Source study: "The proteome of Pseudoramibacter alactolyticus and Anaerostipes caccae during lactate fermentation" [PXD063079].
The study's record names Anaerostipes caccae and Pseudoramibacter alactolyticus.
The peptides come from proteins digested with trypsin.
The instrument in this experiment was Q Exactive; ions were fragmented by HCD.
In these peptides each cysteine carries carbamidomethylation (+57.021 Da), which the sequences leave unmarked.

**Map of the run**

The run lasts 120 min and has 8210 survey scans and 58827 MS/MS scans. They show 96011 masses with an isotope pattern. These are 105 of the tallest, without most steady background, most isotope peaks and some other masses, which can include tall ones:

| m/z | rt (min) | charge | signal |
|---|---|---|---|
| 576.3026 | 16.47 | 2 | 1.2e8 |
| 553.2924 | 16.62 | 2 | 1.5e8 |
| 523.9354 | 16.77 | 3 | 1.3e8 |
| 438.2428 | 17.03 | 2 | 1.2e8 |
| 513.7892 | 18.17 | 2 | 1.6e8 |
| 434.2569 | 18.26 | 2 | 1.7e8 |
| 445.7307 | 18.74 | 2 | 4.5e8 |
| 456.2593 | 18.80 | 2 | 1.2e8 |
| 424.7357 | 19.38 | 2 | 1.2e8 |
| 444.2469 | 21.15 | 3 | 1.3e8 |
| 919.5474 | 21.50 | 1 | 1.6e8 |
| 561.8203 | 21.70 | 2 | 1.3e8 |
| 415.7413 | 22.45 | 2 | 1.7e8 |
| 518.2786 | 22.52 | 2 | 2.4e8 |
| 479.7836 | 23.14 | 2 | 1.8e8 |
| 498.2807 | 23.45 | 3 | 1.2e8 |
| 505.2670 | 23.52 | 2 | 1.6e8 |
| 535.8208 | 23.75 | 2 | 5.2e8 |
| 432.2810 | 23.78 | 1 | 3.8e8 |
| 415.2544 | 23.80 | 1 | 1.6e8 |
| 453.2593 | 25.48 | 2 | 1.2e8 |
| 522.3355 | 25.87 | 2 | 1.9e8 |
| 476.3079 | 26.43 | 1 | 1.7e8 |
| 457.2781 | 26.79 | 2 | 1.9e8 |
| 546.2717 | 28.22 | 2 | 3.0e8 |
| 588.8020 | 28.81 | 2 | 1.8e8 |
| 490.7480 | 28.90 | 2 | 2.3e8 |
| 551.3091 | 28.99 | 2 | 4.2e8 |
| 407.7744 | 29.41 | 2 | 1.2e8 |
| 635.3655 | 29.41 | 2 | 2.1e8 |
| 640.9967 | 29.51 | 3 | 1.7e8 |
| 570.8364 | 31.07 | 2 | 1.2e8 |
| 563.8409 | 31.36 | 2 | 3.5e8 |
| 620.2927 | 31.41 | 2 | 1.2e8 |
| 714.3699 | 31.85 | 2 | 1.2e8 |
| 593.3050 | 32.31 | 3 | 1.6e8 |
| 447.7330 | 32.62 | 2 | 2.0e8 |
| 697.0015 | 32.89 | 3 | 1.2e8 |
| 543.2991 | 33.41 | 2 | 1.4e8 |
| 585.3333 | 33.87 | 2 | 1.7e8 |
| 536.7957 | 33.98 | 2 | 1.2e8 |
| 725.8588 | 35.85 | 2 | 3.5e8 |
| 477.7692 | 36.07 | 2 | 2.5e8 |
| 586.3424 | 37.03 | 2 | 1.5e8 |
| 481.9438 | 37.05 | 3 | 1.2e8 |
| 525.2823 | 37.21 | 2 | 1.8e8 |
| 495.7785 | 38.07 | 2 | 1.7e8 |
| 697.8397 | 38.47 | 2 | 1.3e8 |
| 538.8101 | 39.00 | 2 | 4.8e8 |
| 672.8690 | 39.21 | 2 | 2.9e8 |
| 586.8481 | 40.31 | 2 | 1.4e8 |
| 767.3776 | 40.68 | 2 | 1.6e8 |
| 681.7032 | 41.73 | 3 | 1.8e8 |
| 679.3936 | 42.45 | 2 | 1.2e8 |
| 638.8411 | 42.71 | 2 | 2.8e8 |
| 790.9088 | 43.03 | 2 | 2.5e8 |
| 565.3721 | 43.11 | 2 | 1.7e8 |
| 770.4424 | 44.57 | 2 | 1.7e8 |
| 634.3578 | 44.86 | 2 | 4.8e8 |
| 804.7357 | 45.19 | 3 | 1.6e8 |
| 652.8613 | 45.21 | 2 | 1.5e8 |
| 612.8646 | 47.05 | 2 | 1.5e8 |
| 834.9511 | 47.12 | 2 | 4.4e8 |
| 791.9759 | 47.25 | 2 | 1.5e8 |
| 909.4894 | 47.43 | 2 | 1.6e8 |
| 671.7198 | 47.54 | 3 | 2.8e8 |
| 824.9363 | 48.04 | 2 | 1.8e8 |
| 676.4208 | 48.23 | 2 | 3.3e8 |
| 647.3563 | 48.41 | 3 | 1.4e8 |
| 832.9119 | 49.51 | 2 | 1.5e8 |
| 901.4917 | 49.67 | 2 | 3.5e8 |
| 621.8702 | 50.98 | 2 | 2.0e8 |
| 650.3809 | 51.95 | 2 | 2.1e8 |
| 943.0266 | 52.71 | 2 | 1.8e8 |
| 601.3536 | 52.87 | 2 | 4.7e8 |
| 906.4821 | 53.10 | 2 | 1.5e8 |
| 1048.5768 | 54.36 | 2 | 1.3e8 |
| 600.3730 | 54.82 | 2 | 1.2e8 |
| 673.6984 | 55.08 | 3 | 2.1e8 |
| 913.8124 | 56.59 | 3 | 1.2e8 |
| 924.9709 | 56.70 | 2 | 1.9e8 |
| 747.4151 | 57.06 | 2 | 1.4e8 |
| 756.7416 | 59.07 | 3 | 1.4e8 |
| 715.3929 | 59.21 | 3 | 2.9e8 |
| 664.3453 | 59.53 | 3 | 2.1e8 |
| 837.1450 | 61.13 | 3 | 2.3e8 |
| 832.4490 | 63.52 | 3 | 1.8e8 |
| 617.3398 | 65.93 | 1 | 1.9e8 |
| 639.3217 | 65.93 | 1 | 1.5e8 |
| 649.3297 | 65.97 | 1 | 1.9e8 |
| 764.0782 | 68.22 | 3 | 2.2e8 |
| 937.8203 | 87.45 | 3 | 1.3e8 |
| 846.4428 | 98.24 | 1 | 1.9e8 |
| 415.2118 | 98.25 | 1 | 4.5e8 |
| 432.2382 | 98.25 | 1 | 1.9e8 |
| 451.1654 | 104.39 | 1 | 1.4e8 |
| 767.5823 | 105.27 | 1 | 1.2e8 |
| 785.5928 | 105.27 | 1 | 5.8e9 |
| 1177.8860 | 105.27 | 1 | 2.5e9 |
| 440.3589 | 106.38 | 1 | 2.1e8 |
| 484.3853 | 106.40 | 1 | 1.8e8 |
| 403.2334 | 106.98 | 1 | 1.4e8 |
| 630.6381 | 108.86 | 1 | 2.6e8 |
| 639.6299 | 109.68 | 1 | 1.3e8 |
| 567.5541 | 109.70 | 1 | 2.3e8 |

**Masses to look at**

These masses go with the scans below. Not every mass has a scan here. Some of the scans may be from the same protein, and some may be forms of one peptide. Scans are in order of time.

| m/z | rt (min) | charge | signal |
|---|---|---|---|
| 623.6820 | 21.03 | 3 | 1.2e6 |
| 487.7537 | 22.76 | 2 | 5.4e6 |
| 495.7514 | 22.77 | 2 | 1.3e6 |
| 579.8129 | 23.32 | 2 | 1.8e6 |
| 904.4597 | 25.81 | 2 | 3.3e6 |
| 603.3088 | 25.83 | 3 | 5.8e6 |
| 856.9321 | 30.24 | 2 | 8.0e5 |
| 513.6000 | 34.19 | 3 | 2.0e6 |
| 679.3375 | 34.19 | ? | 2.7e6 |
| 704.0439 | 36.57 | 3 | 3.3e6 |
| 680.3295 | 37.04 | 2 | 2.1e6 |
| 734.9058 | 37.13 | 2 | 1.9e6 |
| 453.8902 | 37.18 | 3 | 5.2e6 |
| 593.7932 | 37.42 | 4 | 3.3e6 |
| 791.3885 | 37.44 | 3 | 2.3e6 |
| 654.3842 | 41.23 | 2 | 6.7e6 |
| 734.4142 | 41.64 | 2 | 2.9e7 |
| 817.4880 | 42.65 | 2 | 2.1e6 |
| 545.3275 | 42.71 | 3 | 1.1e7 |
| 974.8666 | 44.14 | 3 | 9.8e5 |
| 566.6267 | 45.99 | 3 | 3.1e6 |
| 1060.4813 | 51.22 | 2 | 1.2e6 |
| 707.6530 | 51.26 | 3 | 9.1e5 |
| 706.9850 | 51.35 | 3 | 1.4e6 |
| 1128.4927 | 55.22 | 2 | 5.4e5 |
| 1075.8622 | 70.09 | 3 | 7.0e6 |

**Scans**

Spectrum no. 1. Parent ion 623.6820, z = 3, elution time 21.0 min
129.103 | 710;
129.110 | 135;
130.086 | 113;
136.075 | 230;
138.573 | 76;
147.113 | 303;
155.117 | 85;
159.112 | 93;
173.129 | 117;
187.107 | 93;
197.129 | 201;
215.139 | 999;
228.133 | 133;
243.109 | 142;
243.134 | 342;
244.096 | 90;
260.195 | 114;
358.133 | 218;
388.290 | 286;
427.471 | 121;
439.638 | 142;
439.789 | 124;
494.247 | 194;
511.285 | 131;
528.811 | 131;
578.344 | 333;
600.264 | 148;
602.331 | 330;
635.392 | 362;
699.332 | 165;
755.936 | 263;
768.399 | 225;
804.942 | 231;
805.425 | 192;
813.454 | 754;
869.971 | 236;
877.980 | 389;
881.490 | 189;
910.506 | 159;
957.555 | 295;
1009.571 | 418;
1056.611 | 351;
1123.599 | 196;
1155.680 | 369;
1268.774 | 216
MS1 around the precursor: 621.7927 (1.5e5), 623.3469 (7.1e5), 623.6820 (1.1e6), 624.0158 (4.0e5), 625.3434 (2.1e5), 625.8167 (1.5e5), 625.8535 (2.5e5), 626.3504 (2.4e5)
Likeliest peptide: LEDNQIVVSRPNDLKK via the M+1 peak
Reliability: 0.99
Not ruled out: none
Source protein: Large ribosomal subunit protein uL6 (rplF, B0MGV2, Anaerostipes caccae)
Interpreted peaks: 129.103 y1-H2O, 130.086 y1-NH3, 147.113 y1, 159.112 int(VS-CO), 187.107 int(VS), 215.139 a2, 243.109 int(NQ), 243.134 b2, 358.133 int(DNQ), 388.290 y3, 528.811 y9++, 578.344 y10++, 600.264 b5, 755.936 y13++, 804.942 y14-NH3++, 813.454 y14++, 877.980 y15++, 957.555 y8, 1056.611 y9, 1155.680 y10, 1268.774 y11

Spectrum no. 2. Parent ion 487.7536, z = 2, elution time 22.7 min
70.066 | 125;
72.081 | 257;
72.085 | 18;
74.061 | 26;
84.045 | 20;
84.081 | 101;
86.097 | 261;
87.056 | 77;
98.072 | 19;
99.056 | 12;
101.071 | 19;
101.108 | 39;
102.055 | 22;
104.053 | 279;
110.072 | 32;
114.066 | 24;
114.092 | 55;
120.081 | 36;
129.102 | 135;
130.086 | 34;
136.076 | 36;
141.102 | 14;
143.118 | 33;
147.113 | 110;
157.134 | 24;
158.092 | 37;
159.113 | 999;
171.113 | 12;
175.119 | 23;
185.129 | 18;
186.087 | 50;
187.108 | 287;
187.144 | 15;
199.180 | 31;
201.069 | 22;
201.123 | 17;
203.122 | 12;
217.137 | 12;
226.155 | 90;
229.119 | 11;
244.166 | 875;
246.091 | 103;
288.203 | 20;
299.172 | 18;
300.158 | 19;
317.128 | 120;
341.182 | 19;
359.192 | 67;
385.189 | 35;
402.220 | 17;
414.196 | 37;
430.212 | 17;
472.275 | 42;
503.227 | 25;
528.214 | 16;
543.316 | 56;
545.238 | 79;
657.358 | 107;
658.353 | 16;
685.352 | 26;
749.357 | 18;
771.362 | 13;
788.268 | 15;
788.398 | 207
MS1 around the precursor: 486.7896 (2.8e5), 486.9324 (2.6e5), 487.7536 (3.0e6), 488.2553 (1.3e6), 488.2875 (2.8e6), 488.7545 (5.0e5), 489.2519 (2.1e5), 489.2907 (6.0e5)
Likeliest peptide: SVMNAIDPK
Reliability: 0.99
Not ruled out: none
Source protein: Threonine synthase (thrC, B0MBY8, Anaerostipes caccae)
Interpreted peaks: 70.066 P immonium, 72.081 V immonium, 84.081 K-NH3 immonium, 86.097 L/I immonium, 87.056 N immonium, 101.108 K immonium, 104.053 M immonium, 129.102 y1-H2O, 130.086 y1-NH3, 147.113 y1, 157.134 int(AI-CO), 158.092 int(NA-CO), 159.113 a2, 185.129 int(AI), 186.087 int(NA), 187.108 b2, 201.123 int(ID-CO), 226.155 y2-H2O, 229.119 int(ID), 244.166 y2, 246.091 int(MN), 299.172 int(NAI), 300.158 int(AID), 317.128 int(MNA), 341.182 y3-H2O, 359.192 y3, 414.196 int(NAID), 430.212 int(MNAI), 472.275 y4, 503.227 b5, 543.316 y5, 657.358 y6, 788.398 y7

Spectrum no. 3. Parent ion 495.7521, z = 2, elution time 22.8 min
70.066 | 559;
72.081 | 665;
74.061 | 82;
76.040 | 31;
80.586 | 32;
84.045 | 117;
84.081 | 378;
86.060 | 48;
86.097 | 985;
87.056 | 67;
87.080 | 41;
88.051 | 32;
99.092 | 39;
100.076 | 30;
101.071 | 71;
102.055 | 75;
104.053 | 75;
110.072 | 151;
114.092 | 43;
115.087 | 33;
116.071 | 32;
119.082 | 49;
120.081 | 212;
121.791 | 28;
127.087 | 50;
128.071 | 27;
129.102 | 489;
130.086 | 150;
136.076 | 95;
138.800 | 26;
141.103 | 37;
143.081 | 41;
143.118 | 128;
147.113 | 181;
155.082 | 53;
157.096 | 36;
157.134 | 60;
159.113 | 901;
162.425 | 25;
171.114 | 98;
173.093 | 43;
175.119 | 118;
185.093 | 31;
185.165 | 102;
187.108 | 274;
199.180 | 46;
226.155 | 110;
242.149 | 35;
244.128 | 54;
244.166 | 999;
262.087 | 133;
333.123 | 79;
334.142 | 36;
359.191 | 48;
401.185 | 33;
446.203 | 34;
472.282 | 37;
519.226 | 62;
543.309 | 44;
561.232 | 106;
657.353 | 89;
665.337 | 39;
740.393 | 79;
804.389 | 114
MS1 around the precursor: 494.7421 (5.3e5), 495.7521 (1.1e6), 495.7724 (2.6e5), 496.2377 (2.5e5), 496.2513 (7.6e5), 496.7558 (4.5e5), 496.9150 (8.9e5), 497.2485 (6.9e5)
Relative to scan 2, this peptide measures about 16.00 Da heavier. The peaks in common include scan 2's b2, y1, y2, y3, y4, y5 and y6. Shifted by that mass: scan 2's b5 to 519.226, y7 to 804.389.
Likeliest peptide: SVM[Oxidation]NAIDPK
Reliability: 0.99
Not ruled out: none
Source protein: Threonine synthase (thrC, B0MBY8, Anaerostipes caccae)
Interpreted peaks: 70.066 P immonium, 72.081 V immonium, 84.081 K-NH3 immonium, 86.097 L/I immonium, 87.056 N immonium, 104.053 M immonium, 129.102 y1-H2O, 130.086 y1-NH3, 147.113 y1, 159.113 a2, 187.108 b2, 226.155 y2-H2O, 244.166 y2, 262.087 int(M[Oxidation]N), 333.123 int(M[Oxidation]NA), 334.142 b3, 359.191 y3, 446.203 int(M[Oxidation]NAI), 472.282 y4, 519.226 b5, 543.309 y5, 657.353 y6, 740.393 y7-CH4SO, 804.389 y7

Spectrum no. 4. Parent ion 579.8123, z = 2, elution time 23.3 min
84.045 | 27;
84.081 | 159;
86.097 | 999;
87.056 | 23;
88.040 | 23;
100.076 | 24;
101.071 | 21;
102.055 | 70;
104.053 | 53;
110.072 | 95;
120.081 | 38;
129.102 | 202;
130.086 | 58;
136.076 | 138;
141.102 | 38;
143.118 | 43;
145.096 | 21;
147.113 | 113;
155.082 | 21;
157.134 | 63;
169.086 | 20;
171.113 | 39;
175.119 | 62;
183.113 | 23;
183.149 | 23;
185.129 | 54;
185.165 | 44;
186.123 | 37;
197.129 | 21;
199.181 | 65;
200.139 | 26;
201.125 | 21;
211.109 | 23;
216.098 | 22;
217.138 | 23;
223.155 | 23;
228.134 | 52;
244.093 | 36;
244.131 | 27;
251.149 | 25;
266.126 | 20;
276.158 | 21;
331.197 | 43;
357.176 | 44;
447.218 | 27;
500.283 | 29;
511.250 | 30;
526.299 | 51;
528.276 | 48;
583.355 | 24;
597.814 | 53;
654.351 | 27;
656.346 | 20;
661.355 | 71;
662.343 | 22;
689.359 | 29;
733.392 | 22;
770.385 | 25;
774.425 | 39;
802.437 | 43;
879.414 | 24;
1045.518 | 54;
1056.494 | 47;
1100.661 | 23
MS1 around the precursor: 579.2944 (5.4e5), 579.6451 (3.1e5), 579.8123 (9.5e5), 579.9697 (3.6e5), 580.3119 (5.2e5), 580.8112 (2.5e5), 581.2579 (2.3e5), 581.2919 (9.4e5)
Likeliest peptide: INELYHLEK
Reliability: 0.99
Not ruled out: none
Source protein: UPF0291 protein ANACAC_01676 (ANACAC_01676, B0MDN3, Anaerostipes caccae)
Interpreted peaks: 84.045 E-H2O immonium, 84.081 K-NH3 immonium, 86.097 L/I immonium, 87.056 N immonium, 102.055 E immonium, 110.072 H immonium, 129.102 y1-H2O, 130.086 y1-NH3, 136.076 Y immonium, 147.113 y1, 200.139 a2, 211.109 b2-NH3, 216.098 int(NE-CO), 223.155 int(HL-CO), 228.134 b2, 244.093 int(NE), 251.149 int(HL), 276.158 y2, 357.176 b3, 526.299 y4, 689.359 y5, 770.385 b6, 802.437 y6

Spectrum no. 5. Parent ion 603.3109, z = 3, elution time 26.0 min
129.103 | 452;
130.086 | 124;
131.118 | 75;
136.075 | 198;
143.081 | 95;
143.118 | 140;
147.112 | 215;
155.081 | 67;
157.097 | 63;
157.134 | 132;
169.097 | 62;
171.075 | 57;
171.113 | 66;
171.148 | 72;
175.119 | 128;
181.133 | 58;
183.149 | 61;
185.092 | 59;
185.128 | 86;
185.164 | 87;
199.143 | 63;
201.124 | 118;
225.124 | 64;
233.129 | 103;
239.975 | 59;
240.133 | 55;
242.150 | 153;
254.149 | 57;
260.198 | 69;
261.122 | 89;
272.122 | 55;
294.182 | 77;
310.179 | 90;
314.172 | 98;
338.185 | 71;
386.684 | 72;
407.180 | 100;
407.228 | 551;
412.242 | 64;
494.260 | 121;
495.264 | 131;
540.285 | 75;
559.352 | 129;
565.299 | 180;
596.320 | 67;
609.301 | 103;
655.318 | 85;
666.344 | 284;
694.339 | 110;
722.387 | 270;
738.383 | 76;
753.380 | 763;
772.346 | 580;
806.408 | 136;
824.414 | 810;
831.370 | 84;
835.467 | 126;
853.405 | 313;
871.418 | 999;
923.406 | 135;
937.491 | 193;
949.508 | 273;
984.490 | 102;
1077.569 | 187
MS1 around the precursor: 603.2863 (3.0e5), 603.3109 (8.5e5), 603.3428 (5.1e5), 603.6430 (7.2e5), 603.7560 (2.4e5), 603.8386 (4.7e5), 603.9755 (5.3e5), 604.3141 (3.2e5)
Likeliest peptide: DSGDKTPAVIASTASPYK
Reliability: 0.99
Not ruled out: none
Source protein: Threonine synthase (thrC, B0MBY8, Anaerostipes caccae)
Interpreted peaks: 129.103 y1-H2O, 130.086 y1-NH3, 136.075 Y immonium, 143.118 int(AV-CO), 147.112 y1, 157.097 int(SP-CO), 157.134 int(IA-CO), 169.097 int(PA), 171.113 int(AV), 185.092 int(SP), 185.128 int(IA), 233.129 int(PY-CO), 261.122 int(PY), 310.179 y2, 386.684 b8++, 407.228 y3, 494.260 y4, 565.299 y5, 666.344 y6, 753.380 y7, 772.346 b8, 806.408 y8-H2O, 824.414 y8, 853.405 b9-H2O, 871.418 b9, 937.491 y9, 984.490 b10

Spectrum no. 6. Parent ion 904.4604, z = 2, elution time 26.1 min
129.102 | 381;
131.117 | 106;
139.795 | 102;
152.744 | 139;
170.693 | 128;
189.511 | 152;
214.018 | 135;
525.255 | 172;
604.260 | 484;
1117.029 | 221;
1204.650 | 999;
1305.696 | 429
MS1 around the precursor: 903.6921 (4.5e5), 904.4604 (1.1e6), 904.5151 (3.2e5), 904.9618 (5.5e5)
Likeliest peptide: DSGDKTPAVIASTASPYK
Reliability: 0.60
Not ruled out: none
Source protein: Threonine synthase (thrC, B0MBY8, Anaerostipes caccae), if the peptide is right
Interpreted peaks: 129.102 y1-H2O, 604.260 b6, 1204.650 y12, 1305.696 y13

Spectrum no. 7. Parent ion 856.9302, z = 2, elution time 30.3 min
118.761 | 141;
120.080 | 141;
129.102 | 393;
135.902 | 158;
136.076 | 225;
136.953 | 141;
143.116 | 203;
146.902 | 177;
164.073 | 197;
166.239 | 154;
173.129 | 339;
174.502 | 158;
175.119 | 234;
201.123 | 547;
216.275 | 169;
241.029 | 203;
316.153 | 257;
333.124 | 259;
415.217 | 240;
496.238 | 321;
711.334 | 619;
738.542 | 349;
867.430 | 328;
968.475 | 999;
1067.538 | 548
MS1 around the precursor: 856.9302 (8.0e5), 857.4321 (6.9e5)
Likeliest peptide: SLIANM[Oxidation]VTGVSQGYEK
Reliability: 0.90
Not ruled out: none
Source protein: Large ribosomal subunit protein uL6 (rplF, B0MGV2, Anaerostipes caccae)
Interpreted peaks: 129.102 y1-H2O, 136.076 Y immonium, 173.129 a2, 201.123 b2, 333.124 int(ANM[Oxidation]), 496.238 y4, 711.334 y6, 867.430 y8, 968.475 y9, 1067.538 y10

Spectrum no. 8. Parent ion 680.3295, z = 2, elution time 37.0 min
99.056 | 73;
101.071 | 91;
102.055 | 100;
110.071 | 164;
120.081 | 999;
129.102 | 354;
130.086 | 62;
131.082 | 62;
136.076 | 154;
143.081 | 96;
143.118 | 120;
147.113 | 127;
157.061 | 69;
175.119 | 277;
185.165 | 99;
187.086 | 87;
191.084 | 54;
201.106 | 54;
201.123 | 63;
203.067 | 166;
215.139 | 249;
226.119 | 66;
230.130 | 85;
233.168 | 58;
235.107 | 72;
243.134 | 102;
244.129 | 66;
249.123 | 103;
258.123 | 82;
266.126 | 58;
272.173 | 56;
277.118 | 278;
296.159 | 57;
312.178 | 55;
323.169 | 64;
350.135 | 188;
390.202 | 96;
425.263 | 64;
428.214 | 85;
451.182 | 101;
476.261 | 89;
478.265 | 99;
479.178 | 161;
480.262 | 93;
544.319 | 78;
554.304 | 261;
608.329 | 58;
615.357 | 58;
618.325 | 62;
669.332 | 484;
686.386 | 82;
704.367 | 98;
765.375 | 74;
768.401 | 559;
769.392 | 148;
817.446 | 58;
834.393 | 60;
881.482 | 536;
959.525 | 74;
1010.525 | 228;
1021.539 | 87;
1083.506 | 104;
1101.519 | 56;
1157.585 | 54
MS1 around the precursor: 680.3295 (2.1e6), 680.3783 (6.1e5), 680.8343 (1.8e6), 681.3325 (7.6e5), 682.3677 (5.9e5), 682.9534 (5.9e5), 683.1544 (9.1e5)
Likeliest peptide: SDFELVDELHR
Reliability: 0.99
Not ruled out: none
Source protein: Threonine synthase (thrC, B0MBY8, Anaerostipes caccae)
Interpreted peaks: 102.055 E immonium, 110.071 H immonium, 120.081 F immonium, 175.119 y1, 203.067 b2, 215.139 int(EL-CO), 243.134 int(EL), 249.123 int(FE-CO), 277.118 int(FE), 312.178 y2, 350.135 b3, 390.202 int(FEL), 425.263 y3, 451.182 a4, 479.178 b4, 554.304 y4, 669.332 y5, 768.401 y6, 881.482 y7, 1010.525 y8, 1157.585 y9

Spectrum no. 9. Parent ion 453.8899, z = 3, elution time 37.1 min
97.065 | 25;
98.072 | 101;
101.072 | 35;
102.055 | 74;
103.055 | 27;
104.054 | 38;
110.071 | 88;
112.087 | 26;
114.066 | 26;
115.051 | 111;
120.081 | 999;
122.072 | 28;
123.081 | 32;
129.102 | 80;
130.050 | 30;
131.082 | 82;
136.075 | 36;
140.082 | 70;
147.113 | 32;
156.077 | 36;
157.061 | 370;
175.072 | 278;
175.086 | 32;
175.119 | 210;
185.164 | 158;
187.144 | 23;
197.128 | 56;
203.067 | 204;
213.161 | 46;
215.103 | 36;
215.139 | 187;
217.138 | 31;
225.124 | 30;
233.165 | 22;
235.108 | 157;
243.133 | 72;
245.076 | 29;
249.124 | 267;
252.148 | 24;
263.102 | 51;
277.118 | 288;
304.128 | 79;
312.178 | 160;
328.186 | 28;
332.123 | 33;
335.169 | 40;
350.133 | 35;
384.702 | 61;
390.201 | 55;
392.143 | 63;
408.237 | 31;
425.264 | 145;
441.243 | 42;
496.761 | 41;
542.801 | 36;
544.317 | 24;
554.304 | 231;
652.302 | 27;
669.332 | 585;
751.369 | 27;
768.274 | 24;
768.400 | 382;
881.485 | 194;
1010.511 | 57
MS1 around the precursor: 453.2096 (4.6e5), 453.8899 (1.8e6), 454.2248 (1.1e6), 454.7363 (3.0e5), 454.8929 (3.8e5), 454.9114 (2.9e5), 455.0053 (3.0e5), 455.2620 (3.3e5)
The same neutral mass as scan 8, at another charge and at about the same time. The peaks in common include scan 8's b3, y1, y2, y3, y4, y5, y6 and y7.
Likeliest peptide: SDFELVDELHR
Reliability: 0.99
Not ruled out: none
Source protein: Threonine synthase (thrC, B0MBY8, Anaerostipes caccae)
Interpreted peaks: 102.055 E immonium, 110.071 H immonium, 112.087 R-NH3 immonium, 120.081 F immonium, 175.072 a2, 175.119 y1, 185.164 int(LV-CO), 203.067 b2, 213.161 int(LV), 215.103 int(VD), 215.139 int(EL-CO), 225.124 int(EL-H2O), 235.108 int(DF-CO), 243.133 int(EL), 245.076 int(DE), 249.124 int(FE-CO), 263.102 int(DF), 277.118 int(FE), 312.178 y2, 328.186 int(LVD), 332.123 b3-H2O, 335.169 y5++, 350.133 b3, 384.702 y6++, 390.201 int(FEL), 392.143 int(DFE), 408.237 y3-NH3, 425.264 y3, 441.243 y7++, 496.761 y8-H2O++, 554.304 y4, 652.302 y5-NH3, 669.332 y5, 751.369 y6-NH3, 768.400 y6, 881.485 y7

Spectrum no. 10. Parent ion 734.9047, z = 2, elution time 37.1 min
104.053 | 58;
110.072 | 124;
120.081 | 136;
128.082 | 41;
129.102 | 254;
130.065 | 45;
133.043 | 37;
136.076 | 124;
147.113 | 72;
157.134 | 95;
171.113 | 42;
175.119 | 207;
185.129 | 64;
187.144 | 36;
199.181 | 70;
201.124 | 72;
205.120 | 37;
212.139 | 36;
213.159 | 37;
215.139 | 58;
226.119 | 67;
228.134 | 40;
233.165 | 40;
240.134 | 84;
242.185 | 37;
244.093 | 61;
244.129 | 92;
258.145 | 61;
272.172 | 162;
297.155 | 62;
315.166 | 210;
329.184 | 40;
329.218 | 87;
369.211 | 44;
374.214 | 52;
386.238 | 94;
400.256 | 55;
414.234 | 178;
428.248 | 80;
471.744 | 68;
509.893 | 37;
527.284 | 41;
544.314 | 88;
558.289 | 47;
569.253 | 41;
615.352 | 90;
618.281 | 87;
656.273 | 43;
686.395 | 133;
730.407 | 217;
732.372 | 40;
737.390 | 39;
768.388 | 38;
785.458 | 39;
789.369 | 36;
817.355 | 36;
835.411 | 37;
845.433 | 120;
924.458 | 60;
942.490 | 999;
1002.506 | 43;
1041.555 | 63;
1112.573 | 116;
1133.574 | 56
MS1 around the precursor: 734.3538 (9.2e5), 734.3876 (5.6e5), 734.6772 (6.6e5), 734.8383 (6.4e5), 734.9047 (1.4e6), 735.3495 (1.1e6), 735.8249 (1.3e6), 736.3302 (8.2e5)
Likeliest peptide: ISGVAVPN[Deamidated]AIEEIR
Reliability: 0.99
Not ruled out: none
Source protein: Threonine synthase (thrC, B0MBY8, Anaerostipes caccae)
Interpreted peaks: 175.119 y1, 201.124 b2, 226.119 int(SGV-H2O), 228.134 int(GVA), 240.134 b3-H2O, 244.129 int(SGV), 258.145 b3, 315.166 int(SGVA), 400.256 a5, 428.248 b5, 471.744 y8++, 730.407 y6, 845.433 y7, 942.490 y8, 1041.555 y9, 1112.573 y10

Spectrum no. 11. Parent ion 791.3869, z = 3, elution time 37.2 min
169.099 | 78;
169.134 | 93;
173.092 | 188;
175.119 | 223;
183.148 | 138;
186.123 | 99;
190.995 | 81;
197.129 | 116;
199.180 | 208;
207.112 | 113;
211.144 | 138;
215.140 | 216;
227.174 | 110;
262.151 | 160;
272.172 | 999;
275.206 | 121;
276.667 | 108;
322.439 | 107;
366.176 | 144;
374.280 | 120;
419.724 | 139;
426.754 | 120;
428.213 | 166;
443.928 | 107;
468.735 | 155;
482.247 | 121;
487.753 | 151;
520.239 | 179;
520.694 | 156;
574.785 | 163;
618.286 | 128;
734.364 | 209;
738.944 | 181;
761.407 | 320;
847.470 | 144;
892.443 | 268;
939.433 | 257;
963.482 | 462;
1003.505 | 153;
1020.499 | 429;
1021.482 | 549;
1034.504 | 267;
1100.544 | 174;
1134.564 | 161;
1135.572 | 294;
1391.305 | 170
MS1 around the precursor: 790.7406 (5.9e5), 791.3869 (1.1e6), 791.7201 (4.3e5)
Likeliest peptide: TAPILHDTVCETAAMEEEVKK
Reliability: 0.90
Not ruled out: none
Source protein: Threonine synthase (thrC, B0MBY8, Anaerostipes caccae)
Interpreted peaks: 173.092 b2, 275.206 y2, 366.176 int(LHD), 374.280 y3, 482.247 y8++, 761.407 y6, 892.443 y7, 963.482 y8, 1034.504 y9, 1100.544 y19++, 1135.572 y10

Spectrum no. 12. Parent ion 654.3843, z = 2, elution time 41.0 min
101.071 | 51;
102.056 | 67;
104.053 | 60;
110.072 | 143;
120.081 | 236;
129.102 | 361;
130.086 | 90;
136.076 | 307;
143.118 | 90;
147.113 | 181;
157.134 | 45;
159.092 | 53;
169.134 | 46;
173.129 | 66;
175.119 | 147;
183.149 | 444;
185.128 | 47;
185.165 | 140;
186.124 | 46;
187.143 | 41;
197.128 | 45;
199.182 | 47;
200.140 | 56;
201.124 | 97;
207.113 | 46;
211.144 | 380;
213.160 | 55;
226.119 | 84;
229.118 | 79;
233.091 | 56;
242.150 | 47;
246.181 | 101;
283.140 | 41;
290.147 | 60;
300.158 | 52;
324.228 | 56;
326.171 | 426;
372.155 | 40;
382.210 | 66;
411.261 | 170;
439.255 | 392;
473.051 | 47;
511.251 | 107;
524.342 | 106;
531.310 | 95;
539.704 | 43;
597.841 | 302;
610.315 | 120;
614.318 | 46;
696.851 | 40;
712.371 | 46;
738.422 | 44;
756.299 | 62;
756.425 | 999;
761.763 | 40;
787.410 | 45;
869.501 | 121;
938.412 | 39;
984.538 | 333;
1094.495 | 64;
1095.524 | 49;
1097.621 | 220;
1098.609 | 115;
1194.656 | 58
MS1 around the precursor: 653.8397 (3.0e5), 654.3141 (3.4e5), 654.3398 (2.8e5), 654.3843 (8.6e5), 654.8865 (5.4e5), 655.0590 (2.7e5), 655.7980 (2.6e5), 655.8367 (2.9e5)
Likeliest peptide: LPIDIPQGVEVK
Reliability: 0.99
Not ruled out: none
Source protein: Large ribosomal subunit protein uL6 (rplF, B0MGV2, Anaerostipes caccae)
Interpreted peaks: 101.071 Q immonium, 102.056 E immonium, 129.102 y1-H2O, 130.086 y1-NH3, 147.113 y1, 183.149 a2, 201.124 int(ID-CO), 211.144 b2, 226.119 int(PQ), 229.118 int(ID), 246.181 y2, 283.140 int(PQG), 324.228 b3, 326.171 int(PID), 382.210 int(PQGV), 411.261 a4, 439.255 b4, 511.251 int(PQGVE), 531.310 y5, 597.841 y11++, 610.315 int(PQGVEV), 756.425 y7, 869.501 y8, 984.538 y9, 1097.621 y10

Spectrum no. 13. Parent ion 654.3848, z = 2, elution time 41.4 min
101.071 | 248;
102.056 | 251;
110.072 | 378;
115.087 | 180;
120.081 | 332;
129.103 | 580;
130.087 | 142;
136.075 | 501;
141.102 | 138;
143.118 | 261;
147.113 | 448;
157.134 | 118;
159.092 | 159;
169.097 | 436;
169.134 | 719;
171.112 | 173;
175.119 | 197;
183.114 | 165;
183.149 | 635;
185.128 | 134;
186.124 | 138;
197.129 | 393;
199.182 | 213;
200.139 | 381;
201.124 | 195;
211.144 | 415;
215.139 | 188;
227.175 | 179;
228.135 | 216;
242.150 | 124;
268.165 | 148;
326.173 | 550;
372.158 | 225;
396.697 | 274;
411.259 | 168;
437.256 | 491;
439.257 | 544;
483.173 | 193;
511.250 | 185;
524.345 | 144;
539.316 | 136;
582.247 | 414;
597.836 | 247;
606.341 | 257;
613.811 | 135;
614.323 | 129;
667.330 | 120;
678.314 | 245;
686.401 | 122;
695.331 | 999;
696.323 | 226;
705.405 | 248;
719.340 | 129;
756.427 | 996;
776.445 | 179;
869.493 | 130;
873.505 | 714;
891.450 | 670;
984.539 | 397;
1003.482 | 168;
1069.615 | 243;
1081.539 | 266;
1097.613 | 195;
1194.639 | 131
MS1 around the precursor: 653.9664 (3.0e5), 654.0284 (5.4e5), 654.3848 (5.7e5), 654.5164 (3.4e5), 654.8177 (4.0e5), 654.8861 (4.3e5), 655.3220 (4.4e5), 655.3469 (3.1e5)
The same precursor as scan 12 and at about the same time. The peaks in common include scan 12's b2, b4, y1, y7, y9, y10 and y11++.
Likeliest peptide: LPIDIPQGVEVK
Reliability: 0.99
Not ruled out: none
Source protein: Large ribosomal subunit protein uL6 (rplF, B0MGV2, Anaerostipes caccae)
Interpreted peaks: 101.071 Q immonium, 102.056 E immonium, 129.103 y1-H2O, 130.087 y1-NH3, 147.113 y1, 183.149 a2, 211.144 b2, 326.173 int(PID), 411.259 a4, 439.257 b4, 511.250 int(PQGVE), 597.836 y11++, 756.427 y7, 984.539 y9, 1097.613 y10

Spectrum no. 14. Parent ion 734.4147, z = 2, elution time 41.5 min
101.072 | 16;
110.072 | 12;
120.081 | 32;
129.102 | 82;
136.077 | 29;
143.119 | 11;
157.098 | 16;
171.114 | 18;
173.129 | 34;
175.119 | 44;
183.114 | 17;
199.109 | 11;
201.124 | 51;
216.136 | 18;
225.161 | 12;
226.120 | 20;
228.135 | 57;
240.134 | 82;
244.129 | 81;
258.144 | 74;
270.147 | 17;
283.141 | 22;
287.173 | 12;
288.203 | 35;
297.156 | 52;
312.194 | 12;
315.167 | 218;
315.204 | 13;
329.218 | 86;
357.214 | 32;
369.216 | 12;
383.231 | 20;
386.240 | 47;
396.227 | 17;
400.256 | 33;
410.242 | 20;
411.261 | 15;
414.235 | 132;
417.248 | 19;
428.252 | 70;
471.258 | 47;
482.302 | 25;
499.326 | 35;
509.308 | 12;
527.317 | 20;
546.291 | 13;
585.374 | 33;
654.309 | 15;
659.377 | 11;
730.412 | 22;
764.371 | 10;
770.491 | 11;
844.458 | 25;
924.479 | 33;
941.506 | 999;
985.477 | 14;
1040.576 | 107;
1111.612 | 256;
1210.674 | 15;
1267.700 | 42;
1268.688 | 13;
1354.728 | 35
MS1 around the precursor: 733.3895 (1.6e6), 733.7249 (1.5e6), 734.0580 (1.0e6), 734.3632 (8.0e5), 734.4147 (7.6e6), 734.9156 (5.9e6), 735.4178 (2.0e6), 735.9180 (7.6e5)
Relative to scan 10, this peptide measures about 0.98 Da lighter. Recurring here: scan 10's b2, b3, b5, y1 and y6. Moved by the same mass, divided by the ion's charge: scan 10's y7 to 844.458, y8 to 941.506, y8++ to 471.258, y9 to 1040.576, y10 to 1111.612.
Likeliest peptide: ISGVAVPNAIEEIR
Reliability: 0.99
Not ruled out: none
Source protein: Threonine synthase (thrC, B0MBY8, Anaerostipes caccae)
Interpreted peaks: 129.102 int(GV-CO), 143.119 int(VA-CO), 157.098 int(GV), 171.114 int(VA), 173.129 a2, 175.119 y1, 183.114 b2-H2O, 201.124 b2, 226.120 int(SGV-H2O), 228.135 int(GVA), 240.134 b3-H2O, 244.129 int(SGV), 258.144 b3, 283.141 int(PNA), 288.203 y2, 315.167 int(SGVA), 329.218 a4, 357.214 b4, 396.227 int(PNAI), 400.256 a5, 410.242 b5-H2O, 417.248 y3, 428.252 b5, 471.258 y8++, 499.326 a6, 509.308 b6-H2O, 527.317 b6, 546.291 y4, 654.309 int(PNAIEE), 659.377 y5, 730.412 y6, 844.458 y7, 924.479 y8-NH3, 941.506 y8, 1040.576 y9, 1111.612 y10, 1210.674 y11, 1267.700 y12, 1354.728 y13

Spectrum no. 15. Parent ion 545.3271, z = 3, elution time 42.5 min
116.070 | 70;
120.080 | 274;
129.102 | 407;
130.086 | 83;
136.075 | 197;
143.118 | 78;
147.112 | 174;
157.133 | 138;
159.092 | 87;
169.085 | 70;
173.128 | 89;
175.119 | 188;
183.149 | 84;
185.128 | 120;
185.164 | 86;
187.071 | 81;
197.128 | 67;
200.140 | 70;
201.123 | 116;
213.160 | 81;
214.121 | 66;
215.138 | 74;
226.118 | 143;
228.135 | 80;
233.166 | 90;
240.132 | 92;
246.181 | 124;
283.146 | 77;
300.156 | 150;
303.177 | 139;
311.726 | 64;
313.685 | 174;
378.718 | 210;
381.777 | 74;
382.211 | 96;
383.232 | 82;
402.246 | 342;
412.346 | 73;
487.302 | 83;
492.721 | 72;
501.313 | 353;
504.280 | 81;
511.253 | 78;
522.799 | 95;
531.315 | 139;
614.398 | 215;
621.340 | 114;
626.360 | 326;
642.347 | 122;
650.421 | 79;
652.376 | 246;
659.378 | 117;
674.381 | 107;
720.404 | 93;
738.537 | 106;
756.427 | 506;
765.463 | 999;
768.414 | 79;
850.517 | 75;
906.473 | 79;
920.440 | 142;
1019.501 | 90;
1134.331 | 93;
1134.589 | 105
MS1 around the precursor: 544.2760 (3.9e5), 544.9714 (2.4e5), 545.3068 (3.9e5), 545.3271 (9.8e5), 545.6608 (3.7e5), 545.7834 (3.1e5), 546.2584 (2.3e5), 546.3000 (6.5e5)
Compared with scan 13, this peptide measures about 326.20 Da heavier. The peaks in common include scan 13's y1 and y7. Moved by the same mass: that scan's b4 to 765.463 (b7 here).
Likeliest peptide: IGRLPIDIPQGVEVK
Reliability: 0.90
Not ruled out: none
Source protein: Large ribosomal subunit protein uL6 (rplF, B0MGV2, Anaerostipes caccae)
Interpreted peaks: 129.102 y1-H2O, 130.086 y1-NH3, 143.118 a2, 147.112 y1, 246.181 y2, 378.718 y7++, 382.211 int(PQGV), 383.232 b7++, 511.253 int(PQGVE), 531.315 y5, 642.347 y6-NH3, 659.378 y6, 756.427 y7, 765.463 b7

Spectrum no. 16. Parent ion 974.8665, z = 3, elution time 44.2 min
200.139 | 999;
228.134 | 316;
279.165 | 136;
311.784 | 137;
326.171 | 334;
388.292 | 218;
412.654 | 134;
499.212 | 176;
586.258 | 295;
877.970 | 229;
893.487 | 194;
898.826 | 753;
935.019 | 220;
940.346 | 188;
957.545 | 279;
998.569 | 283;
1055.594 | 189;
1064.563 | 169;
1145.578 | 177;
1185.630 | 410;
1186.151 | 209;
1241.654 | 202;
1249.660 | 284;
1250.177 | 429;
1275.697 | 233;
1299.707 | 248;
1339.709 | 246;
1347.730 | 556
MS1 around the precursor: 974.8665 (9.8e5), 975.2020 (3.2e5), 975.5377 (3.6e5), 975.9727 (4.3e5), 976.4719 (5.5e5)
Likeliest peptide: NLPVEMEIKLEDNQIVVSRPNDLKK via the M+1 peak
Reliability: 0.85
Not ruled out: none
Source protein: Large ribosomal subunit protein uL6 (rplF, B0MGV2, Anaerostipes caccae)
Interpreted peaks: 200.139 a2, 228.134 b2, 326.171 int(PVE), 388.292 y3, 586.258 int(PVEME), 877.970 y15++, 898.826 y23+++, 957.545 y8, 998.569 y17++, 1249.660 y21++, 1347.730 y23++

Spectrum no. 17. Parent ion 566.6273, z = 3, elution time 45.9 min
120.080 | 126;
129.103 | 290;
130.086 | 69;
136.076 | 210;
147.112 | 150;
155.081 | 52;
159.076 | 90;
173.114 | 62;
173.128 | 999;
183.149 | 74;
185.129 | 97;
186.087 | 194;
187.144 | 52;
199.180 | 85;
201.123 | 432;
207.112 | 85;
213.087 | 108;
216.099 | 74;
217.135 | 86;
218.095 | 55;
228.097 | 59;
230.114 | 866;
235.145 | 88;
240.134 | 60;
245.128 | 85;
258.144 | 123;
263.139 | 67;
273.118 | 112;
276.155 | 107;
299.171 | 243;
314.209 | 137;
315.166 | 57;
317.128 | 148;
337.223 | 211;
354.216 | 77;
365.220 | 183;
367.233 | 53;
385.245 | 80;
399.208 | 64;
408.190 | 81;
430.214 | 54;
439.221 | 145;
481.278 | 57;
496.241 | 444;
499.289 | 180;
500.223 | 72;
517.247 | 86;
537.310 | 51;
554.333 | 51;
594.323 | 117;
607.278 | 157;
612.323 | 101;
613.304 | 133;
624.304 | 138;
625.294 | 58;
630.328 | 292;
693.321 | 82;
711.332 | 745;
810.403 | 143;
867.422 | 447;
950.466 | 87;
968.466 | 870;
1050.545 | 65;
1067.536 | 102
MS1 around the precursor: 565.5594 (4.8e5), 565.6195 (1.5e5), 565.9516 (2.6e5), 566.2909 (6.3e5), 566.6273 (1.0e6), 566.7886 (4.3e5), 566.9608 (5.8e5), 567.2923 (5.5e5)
Likeliest peptide: SLIANMVTGVSQGYEK via the M+1 peak
Reliability: 0.99
Not ruled out: none
Source protein: Large ribosomal subunit protein uL6 (rplF, B0MGV2, Anaerostipes caccae)
Interpreted peaks: 129.103 y1-H2O, 130.086 y1-NH3, 136.076 Y immonium, 147.112 y1, 159.076 int(TG), 173.128 a2, 185.129 int(IA), 186.087 int(AN), 201.123 b2, 216.099 int(SQ), 258.144 y2-H2O, 273.118 int(SQG), 276.155 y2, 299.171 int(IAN), 314.209 b3, 315.166 int(VSQ), 317.128 int(ANM), 367.233 b4-H2O, 385.245 b4, 430.214 int(IANM), 439.221 y3, 481.278 b5-H2O, 496.241 y4, 499.289 b5, 607.278 y5-NH3, 612.323 b6-H2O, 613.304 b6-NH3, 624.304 y5, 630.328 b6, 693.321 y6-H2O, 711.332 y6, 810.403 y7, 867.422 y8, 950.466 y9-H2O, 968.466 y9, 1067.536 y10

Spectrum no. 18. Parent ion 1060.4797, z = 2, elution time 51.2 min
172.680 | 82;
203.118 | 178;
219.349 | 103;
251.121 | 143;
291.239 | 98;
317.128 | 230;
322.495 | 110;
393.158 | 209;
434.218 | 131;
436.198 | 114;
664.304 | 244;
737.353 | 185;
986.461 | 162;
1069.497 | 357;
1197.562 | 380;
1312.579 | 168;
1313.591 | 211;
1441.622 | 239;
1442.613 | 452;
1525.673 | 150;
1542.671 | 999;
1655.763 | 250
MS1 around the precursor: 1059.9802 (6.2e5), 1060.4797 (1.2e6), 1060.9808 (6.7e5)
Likeliest peptide: FMNALTEDGAYEITQEMR via the M+1 peak
Reliability: 0.99
Not ruled out: none
Source protein: Threonine synthase (thrC, B0MBY8, Anaerostipes caccae)
Interpreted peaks: 251.121 a2, 317.128 int(MNA), 393.158 b3, 664.304 y5, 1069.497 y8, 1197.562 y10, 1312.579 y11, 1313.591 y11 isotope, 1441.622 y12, 1442.613 y12 isotope, 1542.671 y13, 1655.763 y14

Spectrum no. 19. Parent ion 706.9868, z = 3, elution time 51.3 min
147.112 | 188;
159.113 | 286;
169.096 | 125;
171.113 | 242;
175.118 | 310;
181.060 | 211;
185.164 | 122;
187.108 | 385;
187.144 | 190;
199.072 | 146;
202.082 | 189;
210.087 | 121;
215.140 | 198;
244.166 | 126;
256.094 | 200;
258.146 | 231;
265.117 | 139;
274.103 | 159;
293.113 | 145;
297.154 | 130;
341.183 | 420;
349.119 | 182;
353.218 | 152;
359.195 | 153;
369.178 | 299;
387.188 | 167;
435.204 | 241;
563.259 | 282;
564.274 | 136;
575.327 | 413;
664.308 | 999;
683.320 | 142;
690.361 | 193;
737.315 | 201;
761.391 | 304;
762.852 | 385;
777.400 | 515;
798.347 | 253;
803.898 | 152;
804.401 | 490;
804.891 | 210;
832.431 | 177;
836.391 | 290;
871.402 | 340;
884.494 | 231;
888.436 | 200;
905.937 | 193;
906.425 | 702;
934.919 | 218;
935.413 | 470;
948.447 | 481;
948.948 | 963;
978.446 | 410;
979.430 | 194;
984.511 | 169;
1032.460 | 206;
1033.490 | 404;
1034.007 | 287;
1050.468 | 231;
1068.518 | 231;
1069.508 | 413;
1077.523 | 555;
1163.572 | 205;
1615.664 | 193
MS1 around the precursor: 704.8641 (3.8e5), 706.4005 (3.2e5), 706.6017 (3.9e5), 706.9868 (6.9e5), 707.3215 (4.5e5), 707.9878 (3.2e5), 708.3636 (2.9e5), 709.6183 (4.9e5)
Likeliest peptide: FMNALTEDGAYEITQEMR
Reliability: 0.90
Not ruled out: none
Source protein: Threonine synthase (thrC, B0MBY8, Anaerostipes caccae)
Interpreted peaks: 175.118 y1, 435.204 y3, 563.259 y4, 664.308 y5, 777.400 y6, 888.436 y7-H2O, 906.425 y7, 979.430 b9, 1032.460 b10-H2O, 1050.468 b10, 1069.508 y8

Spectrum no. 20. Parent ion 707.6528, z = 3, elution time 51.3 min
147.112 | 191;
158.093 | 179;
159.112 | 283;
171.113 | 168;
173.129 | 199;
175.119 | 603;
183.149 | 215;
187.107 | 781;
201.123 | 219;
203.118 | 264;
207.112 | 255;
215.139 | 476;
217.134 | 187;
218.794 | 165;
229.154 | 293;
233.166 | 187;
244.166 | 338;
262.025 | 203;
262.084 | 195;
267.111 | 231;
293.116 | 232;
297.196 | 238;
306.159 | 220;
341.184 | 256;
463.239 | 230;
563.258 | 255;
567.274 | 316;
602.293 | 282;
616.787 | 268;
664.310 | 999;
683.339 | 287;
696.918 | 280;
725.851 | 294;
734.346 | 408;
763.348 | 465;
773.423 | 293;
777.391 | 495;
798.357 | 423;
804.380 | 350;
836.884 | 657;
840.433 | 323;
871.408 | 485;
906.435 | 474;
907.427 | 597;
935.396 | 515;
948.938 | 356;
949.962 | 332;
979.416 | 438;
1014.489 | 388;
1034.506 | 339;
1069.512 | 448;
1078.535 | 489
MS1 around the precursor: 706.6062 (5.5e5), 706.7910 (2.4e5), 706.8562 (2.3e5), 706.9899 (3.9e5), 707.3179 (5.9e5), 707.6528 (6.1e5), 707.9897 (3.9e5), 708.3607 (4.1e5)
Likeliest peptide: FMN[Deamidated]ALTEDGAYEITQEMR via the M+1 peak
Reliability: 0.70
Not ruled out: FMNALTEDGAYEITQEMR via the M+2 peak (0.20)
Either deamidation, or the instrument picked a heavier isotope.
Source protein: Threonine synthase (thrC, B0MBY8, Anaerostipes caccae)
Interpreted peaks for the first candidate: 158.093 y1-NH3, 175.119 y1, 306.159 y2, 563.258 y4, 664.310 y5, 777.391 y6, 906.435 y7

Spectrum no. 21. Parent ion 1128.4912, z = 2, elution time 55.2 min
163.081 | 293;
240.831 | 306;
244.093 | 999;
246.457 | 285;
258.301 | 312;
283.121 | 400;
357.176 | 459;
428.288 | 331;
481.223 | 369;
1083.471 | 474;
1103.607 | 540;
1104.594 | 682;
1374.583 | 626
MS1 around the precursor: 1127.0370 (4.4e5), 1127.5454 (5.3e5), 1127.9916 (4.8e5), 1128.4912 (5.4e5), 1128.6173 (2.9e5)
Likeliest peptide: DQLTEFFGAYATEEETM[Oxidation]EK via the M+1 peak
Reliability: 0.60
Not ruled out: none
Source protein: Threonine synthase (thrC, B0MBY8, Anaerostipes caccae), if the peptide is right
Interpreted peaks: 244.093 b2, 357.176 b3, 1083.471 y9, 1374.583 y12

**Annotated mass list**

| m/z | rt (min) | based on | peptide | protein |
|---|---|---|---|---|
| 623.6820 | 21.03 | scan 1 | LEDNQIVVSRPNDLKK via the M+1 peak | rplF |
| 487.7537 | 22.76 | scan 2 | SVMNAIDPK | thrC |
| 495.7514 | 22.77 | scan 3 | SVM[Oxidation]NAIDPK | thrC |
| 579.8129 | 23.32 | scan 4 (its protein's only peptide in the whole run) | INELYHLEK | UPF0291 protein ANACAC_01676 (B0MDN3) (rests on one peptide) |
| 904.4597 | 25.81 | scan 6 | DSGDKTPAVIASTASPYK (uncertain) | thrC, if the peptide is right |
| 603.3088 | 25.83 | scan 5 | DSGDKTPAVIASTASPYK | thrC |
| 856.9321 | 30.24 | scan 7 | SLIANM[Oxidation]VTGVSQGYEK | rplF |
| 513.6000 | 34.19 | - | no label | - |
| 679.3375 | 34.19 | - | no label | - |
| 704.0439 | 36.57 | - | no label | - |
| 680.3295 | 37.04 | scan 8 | SDFELVDELHR | thrC |
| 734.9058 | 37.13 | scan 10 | ISGVAVPN[Deamidated]AIEEIR | thrC |
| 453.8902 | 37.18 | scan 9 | SDFELVDELHR | thrC |
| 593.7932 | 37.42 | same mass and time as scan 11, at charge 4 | TAPILHDTVCETAAMEEEVKK | thrC |
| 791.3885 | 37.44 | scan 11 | TAPILHDTVCETAAMEEEVKK | thrC |
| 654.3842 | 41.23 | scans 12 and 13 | LPIDIPQGVEVK | rplF |
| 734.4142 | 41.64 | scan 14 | ISGVAVPNAIEEIR | thrC |
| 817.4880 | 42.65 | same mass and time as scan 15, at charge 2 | IGRLPIDIPQGVEVK | rplF |
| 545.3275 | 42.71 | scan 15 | IGRLPIDIPQGVEVK | rplF |
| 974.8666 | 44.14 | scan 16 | NLPVEMEIKLEDNQIVVSRPNDLKK via the M+1 peak | rplF |
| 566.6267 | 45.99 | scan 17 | SLIANMVTGVSQGYEK via the M+1 peak | rplF |
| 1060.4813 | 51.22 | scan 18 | FMNALTEDGAYEITQEMR via the M+1 peak | thrC |
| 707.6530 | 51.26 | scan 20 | FMN[Deamidated]ALTEDGAYEITQEMR via the M+1 peak (uncertain) | thrC |
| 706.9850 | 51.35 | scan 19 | FMNALTEDGAYEITQEMR | thrC |
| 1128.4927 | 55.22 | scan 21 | DQLTEFFGAYATEEETM[Oxidation]EK via the M+1 peak (uncertain) | thrC, if the peptide is right |
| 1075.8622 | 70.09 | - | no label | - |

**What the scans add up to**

- Scans 1, 7, 12, 13, 15, 16 and 17: 5 peptides of Large ribosomal subunit protein uL6 (rplF, B0MGV2, Anaerostipes caccae). These scans cover residues 4-18, 37-61 and 71-86 of its 180 residues.
- Scans 2, 3, 5, 8, 9, 10, 11, 14, 18, 19 and 20: 6 peptides of Threonine synthase (thrC, B0MBY8, Anaerostipes caccae). These scans cover residues 347-364, 412-429, 433-441 and 446-491 of its 495 residues. Scans 6 and 21 may belong here too.